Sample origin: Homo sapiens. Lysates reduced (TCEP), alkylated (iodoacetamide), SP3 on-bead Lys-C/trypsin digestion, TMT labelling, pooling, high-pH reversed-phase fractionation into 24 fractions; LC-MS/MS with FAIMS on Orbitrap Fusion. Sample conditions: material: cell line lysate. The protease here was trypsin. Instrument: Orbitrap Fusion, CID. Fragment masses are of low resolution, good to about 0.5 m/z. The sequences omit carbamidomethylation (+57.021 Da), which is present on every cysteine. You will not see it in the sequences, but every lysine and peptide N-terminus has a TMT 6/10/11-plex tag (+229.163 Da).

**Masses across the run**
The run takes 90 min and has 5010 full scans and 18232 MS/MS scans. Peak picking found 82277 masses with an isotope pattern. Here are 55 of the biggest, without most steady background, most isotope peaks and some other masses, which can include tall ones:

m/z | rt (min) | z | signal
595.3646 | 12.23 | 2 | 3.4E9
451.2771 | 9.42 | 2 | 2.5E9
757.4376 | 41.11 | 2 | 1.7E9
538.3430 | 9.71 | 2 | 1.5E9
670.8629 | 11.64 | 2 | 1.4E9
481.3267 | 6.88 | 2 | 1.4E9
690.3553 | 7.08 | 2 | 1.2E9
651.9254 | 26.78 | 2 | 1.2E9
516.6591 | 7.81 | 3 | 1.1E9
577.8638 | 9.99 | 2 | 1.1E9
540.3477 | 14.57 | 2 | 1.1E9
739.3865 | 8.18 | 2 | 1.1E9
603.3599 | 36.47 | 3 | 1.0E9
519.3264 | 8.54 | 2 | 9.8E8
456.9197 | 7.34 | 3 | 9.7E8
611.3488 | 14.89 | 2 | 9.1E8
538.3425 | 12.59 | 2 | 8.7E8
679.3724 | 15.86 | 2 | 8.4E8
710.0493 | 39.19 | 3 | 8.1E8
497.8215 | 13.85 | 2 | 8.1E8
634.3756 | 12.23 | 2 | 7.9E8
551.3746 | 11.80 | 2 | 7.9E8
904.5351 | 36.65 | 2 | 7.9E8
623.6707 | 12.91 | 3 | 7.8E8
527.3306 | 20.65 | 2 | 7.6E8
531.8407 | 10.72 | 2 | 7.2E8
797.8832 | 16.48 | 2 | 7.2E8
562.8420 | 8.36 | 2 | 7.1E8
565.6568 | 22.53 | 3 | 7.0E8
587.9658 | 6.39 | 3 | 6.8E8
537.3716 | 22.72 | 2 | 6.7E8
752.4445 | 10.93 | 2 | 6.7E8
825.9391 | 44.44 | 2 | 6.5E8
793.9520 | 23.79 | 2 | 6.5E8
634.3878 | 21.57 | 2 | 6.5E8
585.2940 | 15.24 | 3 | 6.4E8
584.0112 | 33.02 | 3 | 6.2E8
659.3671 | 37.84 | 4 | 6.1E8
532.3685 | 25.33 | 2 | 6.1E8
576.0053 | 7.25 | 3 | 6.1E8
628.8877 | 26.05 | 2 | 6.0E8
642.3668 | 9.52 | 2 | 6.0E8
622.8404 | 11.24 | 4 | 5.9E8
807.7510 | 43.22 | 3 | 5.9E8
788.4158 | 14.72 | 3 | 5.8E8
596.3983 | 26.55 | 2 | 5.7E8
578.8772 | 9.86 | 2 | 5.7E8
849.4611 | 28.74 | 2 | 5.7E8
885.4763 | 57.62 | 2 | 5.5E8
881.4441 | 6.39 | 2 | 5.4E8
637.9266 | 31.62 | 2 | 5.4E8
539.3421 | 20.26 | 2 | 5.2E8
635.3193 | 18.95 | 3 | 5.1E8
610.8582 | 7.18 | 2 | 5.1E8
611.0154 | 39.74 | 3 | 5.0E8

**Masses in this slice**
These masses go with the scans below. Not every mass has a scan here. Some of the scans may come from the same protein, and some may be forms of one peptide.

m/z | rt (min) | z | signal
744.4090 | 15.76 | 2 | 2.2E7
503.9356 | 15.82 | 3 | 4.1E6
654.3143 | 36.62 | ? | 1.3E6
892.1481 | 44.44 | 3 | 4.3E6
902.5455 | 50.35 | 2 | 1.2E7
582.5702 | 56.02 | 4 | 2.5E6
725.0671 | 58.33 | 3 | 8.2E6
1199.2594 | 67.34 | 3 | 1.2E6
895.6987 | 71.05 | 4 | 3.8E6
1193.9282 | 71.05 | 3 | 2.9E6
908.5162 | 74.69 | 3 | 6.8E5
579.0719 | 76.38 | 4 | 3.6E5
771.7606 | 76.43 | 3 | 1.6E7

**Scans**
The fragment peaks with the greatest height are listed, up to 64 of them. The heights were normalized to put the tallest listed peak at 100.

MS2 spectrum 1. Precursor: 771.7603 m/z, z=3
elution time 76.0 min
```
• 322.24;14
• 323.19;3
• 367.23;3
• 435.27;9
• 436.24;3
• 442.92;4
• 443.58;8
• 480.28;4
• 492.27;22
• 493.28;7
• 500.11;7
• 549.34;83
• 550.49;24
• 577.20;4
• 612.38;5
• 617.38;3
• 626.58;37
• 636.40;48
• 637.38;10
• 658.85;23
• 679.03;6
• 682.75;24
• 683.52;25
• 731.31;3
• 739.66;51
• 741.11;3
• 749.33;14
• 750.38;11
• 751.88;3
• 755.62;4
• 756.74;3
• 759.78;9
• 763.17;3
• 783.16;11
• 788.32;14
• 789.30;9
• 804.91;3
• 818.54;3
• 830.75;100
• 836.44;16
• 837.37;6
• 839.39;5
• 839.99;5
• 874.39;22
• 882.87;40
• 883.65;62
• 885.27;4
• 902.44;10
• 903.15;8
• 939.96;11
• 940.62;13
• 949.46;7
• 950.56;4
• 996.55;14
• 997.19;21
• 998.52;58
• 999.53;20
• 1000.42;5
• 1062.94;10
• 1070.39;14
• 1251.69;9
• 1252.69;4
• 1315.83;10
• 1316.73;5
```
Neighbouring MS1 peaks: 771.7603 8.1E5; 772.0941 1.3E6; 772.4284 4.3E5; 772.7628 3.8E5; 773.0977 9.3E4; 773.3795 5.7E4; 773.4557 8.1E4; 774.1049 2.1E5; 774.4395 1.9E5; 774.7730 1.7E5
Annotation:
y2 322.24
y3 435.27
y4 492.27
y5 549.34
y6 636.40
y7 749.33
y8 836.44
y9 949.46
y13 1315.83
y13++ 658.85
b5 788.32
b7 998.52
b10 1251.69
b10++ 626.58
b11++ 682.75
b12++ 739.66
b13++ 783.16
b14++ 839.39
b15++ 882.87
b17++ 939.96
b18++ 996.55
b19++ 1070.39
b10-H2O++ 617.38
b14-H2O++ 830.75
b16-H2O++ 902.44
y3 M+1 436.24
y4 M+1 493.28
y5 M+1 550.49
y6 M+1 637.38
b5 M+1 789.30
y8 M+1 837.37
y9 M+1 950.56
b7 M+1 999.53
b10 M+1 1252.69
y13 M+1 1316.73
Proposed peptide: AEDDQPLPGVLLSLSGGLFR
Estimated probability: 0.99

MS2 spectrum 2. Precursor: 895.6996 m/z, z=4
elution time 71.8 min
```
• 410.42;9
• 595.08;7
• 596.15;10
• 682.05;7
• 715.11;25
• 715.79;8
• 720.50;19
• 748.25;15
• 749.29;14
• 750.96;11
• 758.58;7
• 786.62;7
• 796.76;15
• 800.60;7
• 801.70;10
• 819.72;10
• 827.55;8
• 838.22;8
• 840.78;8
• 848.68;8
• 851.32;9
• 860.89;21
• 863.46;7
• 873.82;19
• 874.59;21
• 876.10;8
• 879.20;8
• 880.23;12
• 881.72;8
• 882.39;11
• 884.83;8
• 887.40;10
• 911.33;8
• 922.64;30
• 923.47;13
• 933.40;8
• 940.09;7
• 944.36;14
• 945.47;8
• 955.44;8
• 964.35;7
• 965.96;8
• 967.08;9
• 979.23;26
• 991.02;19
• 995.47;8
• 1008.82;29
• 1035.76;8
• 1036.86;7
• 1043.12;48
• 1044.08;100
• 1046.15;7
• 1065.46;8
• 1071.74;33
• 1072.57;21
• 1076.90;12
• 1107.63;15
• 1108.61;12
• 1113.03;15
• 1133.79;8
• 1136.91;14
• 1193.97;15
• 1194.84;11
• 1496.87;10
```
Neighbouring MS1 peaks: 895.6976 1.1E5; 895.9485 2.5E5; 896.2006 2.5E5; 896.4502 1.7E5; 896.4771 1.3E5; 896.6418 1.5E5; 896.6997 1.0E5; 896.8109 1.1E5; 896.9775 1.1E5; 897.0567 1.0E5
Annotation:
y7 944.36
y8 1107.63
y15++ 933.40
y16++ 991.02
b3 819.72
b3++ 410.42
b9++ 750.96
b10++ 800.60
b12++ 922.64
b13++ 979.23
b14++ 1043.12
b15++ 1071.74
b17++ 1193.97
b3-H2O 801.70
y7 M+1 945.47
y8 M+1 1108.61
Proposed peptide: MTKPPVQEMVDELQGPFSYDFSYWAR
Estimated probability: 0.99

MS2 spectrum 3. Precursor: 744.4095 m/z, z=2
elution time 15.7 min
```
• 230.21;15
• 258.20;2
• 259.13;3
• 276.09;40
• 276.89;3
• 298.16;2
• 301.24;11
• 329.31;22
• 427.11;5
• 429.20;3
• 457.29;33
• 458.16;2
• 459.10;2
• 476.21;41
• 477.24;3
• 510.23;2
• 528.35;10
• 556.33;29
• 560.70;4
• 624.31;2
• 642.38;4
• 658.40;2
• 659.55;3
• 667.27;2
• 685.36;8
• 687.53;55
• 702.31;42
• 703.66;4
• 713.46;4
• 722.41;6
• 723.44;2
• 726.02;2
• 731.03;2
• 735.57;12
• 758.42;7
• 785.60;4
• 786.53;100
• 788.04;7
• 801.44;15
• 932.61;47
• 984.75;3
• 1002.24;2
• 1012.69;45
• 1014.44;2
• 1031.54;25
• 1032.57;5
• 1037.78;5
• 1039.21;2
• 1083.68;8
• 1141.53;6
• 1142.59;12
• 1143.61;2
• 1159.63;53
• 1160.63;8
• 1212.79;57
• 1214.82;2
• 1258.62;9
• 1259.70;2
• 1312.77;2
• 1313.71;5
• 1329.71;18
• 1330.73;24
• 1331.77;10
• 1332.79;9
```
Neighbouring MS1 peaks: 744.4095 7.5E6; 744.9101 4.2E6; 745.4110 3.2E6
Annotation:
y2 276.09
y4 476.21
y6 702.31
y7 801.44
y8 932.61
y9 1031.54
y10 1159.63
b1 329.31
b2 457.29
b3 556.33
b4 687.53
b5 786.53
b7 1012.69
b8 1083.68
b9 1212.79
b10 1313.71
y2-H2O 258.20
y2-NH3 259.13
y6-NH3 685.36
y10-H2O 1141.53
y10-NH3 1142.59
a1 301.24
a2 429.20
a3 528.35
a4 659.55
precursor-H2O++ 735.57
b2 M+1 458.16
y4 M+1 477.24
y9 M+1 1032.57
y10-NH3 M+1 1143.61
y10 M+1 1160.63
Proposed peptide: VQVMVPEAETR
Estimated probability: 0.99

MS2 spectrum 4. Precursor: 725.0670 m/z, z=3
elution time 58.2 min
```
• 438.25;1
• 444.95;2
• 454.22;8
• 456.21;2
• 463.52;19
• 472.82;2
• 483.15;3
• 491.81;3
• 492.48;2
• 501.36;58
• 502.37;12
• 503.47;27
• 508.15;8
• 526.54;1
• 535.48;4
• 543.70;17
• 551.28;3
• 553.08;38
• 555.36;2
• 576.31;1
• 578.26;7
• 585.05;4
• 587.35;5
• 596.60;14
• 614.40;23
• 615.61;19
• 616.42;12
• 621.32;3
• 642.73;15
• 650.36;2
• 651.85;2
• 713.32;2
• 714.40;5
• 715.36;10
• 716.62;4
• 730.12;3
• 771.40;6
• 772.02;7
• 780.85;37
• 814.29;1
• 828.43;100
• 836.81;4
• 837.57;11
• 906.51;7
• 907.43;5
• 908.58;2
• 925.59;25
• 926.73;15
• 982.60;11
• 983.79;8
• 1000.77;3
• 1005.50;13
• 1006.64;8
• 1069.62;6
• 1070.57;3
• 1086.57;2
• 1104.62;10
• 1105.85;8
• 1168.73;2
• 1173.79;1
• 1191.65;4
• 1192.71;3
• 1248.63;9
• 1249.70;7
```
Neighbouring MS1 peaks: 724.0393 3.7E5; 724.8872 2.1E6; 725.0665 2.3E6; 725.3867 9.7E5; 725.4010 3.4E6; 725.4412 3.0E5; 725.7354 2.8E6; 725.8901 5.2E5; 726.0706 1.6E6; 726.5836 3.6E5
Annotation:
y4 501.36
y5 614.40
y6 715.36
y7 828.43
y8 925.59
y8++ 463.52
y9 982.60
y9++ 491.81
y10 1069.62
y10++ 535.48
y11 1168.73
y11++ 585.05
b3 621.32
b5 906.51
b6 1005.50
b6++ 503.47
b7 1104.62
b7++ 553.08
b8 1191.65
b8++ 596.60
b9 1248.63
b11++ 730.12
b12++ 780.85
b8-H2O++ 587.35
b12-H2O++ 771.40
y4 M+1 502.37
b5 M+1 907.43
y8 M+1 926.73
y9 M+1 983.79
b6 M+1 1006.64
y10 M+1 1070.57
b8 M+1 1192.71
b9 M+1 1249.70
Proposed peptide: FEDVWVVSGPLTLPQTR
Estimated probability: 0.99

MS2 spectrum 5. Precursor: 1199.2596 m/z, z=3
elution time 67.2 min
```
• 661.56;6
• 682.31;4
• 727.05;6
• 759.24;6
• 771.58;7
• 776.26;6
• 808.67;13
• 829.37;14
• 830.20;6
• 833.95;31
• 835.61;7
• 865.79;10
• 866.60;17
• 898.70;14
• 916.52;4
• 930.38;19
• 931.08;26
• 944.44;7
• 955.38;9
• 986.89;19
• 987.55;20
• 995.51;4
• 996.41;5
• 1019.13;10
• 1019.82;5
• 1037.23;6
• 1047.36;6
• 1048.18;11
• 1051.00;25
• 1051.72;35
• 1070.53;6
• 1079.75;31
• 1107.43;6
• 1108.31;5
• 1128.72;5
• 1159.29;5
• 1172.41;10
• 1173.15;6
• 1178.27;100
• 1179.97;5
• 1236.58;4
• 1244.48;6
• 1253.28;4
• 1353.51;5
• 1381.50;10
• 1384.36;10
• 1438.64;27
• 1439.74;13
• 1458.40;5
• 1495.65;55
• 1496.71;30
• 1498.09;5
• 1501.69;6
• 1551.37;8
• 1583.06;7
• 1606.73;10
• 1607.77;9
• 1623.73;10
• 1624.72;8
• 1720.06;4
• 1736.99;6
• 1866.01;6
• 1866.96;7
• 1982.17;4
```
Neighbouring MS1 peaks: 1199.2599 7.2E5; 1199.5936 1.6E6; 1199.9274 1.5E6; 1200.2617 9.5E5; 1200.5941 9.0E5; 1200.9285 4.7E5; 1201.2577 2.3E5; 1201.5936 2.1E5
Against scan 2, the neutral mass is about 15.99 Da heavier. Shared peaks include that scan's y7 and y8. Moved by the same mass, divided by the ion's charge: that scan's b3 to 835.61, b10++ to 808.67, b12++ to 930.38, b13++ to 986.89, b14++ to 1051.00.
Annotation:
y5 682.31
y6 829.37
y7 944.44
y8 1107.43
y11 1438.64
y12 1495.65
y13 1623.73
y14 1736.99
y15 1866.01
y23++ 1381.50
b3 835.61
b6 1128.72
b10++ 808.67
b11++ 865.79
b12++ 930.38
b13++ 986.89
b14++ 1051.00
b15++ 1079.75
b20++ 1384.36
b23++ 1583.06
y13-NH3 1606.73
b15-H2O++ 1070.53
y6 M+1 830.20
y8 M+1 1108.31
y11 M+1 1439.74
y12 M+1 1496.71
y13-NH3 M+1 1607.77
y13 M+1 1624.72
y15 M+1 1866.96
Proposed peptide: M[Oxidation]TKPPVQEMVDELQGPFSYDFSYWAR
Estimated probability: 0.70
Runners-up: MTKPPVQEM[Oxidation]VDELQGPFSYDFSYWAR, probability 0.25

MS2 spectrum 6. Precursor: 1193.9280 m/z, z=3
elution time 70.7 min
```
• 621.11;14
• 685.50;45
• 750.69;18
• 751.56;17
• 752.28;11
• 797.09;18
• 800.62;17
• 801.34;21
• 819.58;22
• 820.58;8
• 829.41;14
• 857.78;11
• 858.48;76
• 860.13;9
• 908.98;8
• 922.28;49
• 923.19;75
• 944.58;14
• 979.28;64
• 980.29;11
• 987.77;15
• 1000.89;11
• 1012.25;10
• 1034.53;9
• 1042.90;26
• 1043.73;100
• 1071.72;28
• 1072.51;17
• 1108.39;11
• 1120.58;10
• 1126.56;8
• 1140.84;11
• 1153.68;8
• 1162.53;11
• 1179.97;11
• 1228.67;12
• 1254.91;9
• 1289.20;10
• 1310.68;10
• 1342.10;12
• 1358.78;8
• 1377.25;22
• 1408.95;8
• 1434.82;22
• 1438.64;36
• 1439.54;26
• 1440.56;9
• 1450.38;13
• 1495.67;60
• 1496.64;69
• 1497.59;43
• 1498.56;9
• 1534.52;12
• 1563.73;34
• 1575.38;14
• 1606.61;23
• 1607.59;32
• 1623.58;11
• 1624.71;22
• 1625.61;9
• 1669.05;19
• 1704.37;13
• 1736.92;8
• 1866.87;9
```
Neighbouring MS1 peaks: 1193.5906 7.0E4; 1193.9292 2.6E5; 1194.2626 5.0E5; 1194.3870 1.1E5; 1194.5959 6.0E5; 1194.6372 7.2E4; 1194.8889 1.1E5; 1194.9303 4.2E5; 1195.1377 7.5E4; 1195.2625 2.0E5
The same neutral mass as scan 2, at another charge. Shared peaks include scan 2's b3, b10++, b12++, b13++, b15++ and y7.
Annotation:
y6 829.41
y7 944.58
y11 1438.64
y12 1495.67
y13 1623.58
y14 1736.92
b3 819.58
b7++ 621.11
b8++ 685.50
b10++ 800.62
b12++ 922.28
b13++ 979.28
b15++ 1071.72
b16++ 1120.58
y14-H2O++ 860.13
b3 M+1 820.58
y11 M+1 1439.54
y12 M+1 1496.64
Proposed peptide: MTKPPVQEMVDELQGPFSYDFSYWAR
Estimated probability: 0.99

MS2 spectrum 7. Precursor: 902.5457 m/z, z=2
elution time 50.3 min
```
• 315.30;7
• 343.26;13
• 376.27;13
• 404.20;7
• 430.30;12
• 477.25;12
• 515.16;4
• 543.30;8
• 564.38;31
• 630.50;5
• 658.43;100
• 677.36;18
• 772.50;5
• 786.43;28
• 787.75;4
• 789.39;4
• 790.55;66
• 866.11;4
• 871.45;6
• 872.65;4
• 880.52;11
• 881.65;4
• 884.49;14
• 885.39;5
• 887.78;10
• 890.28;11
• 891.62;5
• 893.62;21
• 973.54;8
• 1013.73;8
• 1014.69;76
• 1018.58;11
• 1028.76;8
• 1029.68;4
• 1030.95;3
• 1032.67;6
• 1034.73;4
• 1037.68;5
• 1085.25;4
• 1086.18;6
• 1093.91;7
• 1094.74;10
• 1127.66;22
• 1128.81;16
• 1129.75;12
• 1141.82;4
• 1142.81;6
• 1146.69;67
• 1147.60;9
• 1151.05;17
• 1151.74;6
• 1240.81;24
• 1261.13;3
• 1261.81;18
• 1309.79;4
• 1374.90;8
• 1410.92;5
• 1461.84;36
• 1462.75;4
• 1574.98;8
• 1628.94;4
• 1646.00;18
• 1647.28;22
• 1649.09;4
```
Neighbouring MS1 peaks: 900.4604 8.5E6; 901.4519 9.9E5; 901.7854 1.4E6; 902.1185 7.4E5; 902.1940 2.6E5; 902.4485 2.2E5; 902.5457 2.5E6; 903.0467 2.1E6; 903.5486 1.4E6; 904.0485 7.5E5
Annotation:
y1 376.27
y2 477.25
y3 564.38
y4 677.36
y5 790.55
y7 1018.58
y8 1146.69
y9 1261.81
y10 1374.90
y11 1461.84
b1 343.26
b2 430.30
b3 543.30
b4 658.43
b5 786.43
b7 1014.69
b8 1127.66
b9 1240.81
y5-H2O 772.50
b10-H2O 1309.79
b11-H2O 1410.92
a1 315.30
a4 630.50
precursor-H2O++ 893.62
b8 M+1 1128.81
y8 M+1 1147.60
y11 M+1 1462.75
Proposed peptide: ISLDQIDLLSTK
Estimated probability: 0.99

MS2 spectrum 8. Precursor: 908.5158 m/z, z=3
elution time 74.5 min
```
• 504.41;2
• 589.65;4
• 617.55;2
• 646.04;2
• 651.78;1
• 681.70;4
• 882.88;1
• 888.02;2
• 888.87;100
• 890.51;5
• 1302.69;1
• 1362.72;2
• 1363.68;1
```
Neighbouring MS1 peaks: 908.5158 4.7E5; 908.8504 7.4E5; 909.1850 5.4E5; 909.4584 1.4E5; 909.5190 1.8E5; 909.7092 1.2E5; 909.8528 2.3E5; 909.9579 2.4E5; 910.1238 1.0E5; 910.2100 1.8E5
Annotation:
y4 617.55
y10 1362.72
b9++ 589.65
y10 M+1 1363.68
Proposed peptide: LNLPINIIGLAPLCEN[Deamidated]MPSGK
Estimated probability: 0.45

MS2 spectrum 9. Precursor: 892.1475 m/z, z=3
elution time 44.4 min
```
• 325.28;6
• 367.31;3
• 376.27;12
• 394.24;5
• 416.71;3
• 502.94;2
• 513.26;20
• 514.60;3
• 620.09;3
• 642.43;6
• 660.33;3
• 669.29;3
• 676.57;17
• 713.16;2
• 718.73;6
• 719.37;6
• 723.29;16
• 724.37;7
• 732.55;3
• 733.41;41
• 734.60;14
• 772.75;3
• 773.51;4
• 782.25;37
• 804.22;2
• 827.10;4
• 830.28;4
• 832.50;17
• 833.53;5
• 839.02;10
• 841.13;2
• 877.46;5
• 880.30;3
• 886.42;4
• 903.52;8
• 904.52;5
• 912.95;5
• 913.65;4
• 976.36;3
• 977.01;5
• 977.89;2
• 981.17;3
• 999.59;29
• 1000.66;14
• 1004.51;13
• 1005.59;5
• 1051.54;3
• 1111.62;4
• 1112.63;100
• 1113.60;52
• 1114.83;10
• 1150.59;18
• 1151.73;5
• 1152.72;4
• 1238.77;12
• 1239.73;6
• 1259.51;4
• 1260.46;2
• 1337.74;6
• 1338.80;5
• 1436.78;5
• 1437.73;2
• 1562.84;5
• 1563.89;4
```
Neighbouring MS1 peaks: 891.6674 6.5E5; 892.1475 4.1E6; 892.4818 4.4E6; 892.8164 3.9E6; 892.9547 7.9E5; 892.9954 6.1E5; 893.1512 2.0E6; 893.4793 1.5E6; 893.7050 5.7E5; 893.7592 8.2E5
Annotation:
y1 376.27
y2 513.26
y3 676.57
y4 733.41
y4++ 367.31
y5 832.50
y5++ 416.71
y6 903.52
y7 1004.51
y7++ 502.94
y9 1238.77
y12 1562.84
y12++ 782.25
b4 723.29
b6 999.59
b7 1112.63
b10 1436.78
b13-H2O++ 877.46
b14-H2O++ 912.95
y4 M+1 734.60
y5 M+1 833.53
y6 M+1 904.52
b6 M+1 1000.66
y7 M+1 1005.59
b7 M+1 1113.60
y9 M+1 1239.73
b10 M+1 1437.73
y12 M+1 1563.89
Proposed peptide: SQYDYILPQVSFTAVGYHK
Estimated probability: 0.99

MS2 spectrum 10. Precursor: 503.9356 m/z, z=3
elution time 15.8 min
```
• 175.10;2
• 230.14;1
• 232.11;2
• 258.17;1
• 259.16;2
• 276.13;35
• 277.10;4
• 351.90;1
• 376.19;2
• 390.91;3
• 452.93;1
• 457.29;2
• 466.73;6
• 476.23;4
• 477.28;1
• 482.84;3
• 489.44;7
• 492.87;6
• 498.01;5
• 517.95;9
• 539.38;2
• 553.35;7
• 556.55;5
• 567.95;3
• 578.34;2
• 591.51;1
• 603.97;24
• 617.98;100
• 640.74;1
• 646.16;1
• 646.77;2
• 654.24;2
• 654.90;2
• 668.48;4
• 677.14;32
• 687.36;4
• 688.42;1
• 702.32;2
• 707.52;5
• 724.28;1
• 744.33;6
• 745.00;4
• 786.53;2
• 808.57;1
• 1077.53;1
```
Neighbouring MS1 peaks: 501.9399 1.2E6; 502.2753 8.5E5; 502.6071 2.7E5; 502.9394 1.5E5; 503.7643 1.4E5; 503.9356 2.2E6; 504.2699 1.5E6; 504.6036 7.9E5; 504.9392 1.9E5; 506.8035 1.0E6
Compared with scan 3, this peptide measures about 21.98 Da heavier. Recurring here: scan 3's b2, b4, b5, y2 and y4. Shifted by that mass: that scan's y6 to 724.28.
Annotation:
y1 175.10
y2 276.13
y4 476.23
y6 724.28
b2 457.29
b4 687.36
b5 786.53
b7++ 517.95
b8++ 553.35
b9++ 617.98
b10++ 668.48
b3-NH3 539.38
precursor-H2O+++ 498.01
y4 M+1 477.28
b4 M+1 688.42
Proposed peptide: VQVMVPEAETR + a sodium ion in place of a proton (+21.982 Da) (site open)
Estimated probability: 0.90

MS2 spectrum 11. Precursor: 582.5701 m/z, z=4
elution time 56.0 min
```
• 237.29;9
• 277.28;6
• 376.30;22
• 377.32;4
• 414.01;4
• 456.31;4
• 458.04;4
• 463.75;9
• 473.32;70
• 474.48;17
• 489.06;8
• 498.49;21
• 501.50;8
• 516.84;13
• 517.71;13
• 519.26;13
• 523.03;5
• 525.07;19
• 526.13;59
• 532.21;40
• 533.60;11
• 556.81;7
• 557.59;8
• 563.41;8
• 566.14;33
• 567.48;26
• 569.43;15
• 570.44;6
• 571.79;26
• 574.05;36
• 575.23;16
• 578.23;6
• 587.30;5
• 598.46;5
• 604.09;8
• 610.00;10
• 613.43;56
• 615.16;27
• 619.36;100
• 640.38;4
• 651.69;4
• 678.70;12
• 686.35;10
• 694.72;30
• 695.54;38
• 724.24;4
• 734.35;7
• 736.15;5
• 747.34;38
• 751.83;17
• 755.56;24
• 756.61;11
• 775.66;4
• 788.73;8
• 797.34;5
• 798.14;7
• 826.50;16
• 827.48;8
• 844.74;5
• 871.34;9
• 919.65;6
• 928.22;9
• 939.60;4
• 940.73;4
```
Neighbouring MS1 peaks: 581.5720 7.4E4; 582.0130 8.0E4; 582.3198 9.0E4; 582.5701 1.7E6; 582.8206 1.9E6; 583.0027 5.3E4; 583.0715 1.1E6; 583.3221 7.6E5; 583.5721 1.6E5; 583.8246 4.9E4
Annotation: no assignments
Proposed peptide: unidentified

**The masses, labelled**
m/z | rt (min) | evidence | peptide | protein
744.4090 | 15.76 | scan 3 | VQVMVPEAETR | NOMO1 (or a close relative)
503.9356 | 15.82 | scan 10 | VQVMVPEAETR + a sodium ion in place of a proton (+21.982 Da) (site open) | NOMO1 (or a close relative)
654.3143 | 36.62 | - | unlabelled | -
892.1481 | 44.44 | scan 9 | SQYDYILPQVSFTAVGYHK | NOMO1 (or a close relative)
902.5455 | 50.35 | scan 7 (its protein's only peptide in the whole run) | ISLDQIDLLSTK | PRIM2 (rests on one peptide)
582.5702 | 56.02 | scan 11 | unlabelled | -
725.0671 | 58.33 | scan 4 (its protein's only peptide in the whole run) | FEDVWVVSGPLTLPQTR | EXOG (rests on one peptide)
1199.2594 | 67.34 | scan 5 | M[Oxidation]TKPPVQEMVDELQGPFSYDFSYWAR (site uncertain) | NOMO1 (or a close relative)
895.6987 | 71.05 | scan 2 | MTKPPVQEMVDELQGPFSYDFSYWAR | NOMO1 (or a close relative)
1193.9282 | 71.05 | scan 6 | MTKPPVQEMVDELQGPFSYDFSYWAR | NOMO1 (or a close relative)
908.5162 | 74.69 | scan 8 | LNLPINIIGLAPLCEN[Deamidated]MPSGK (only a guess) | LAP3, if the peptide is right
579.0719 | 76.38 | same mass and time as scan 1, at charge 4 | AEDDQPLPGVLLSLSGGLFR | NOMO1 (or a close relative)
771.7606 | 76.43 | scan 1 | AEDDQPLPGVLLSLSGGLFR | NOMO1 (or a close relative)

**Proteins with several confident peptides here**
- Scans 1, 2, 3, 5, 6, 9 and 10: 4 peptides of BOS complex subunit NOMO1 (NOMO1, Q15155). These scans cover residues 464-474, 733-758, 884-903 and 1121-1139 of its 1222 residues. Each could also come from a close relative.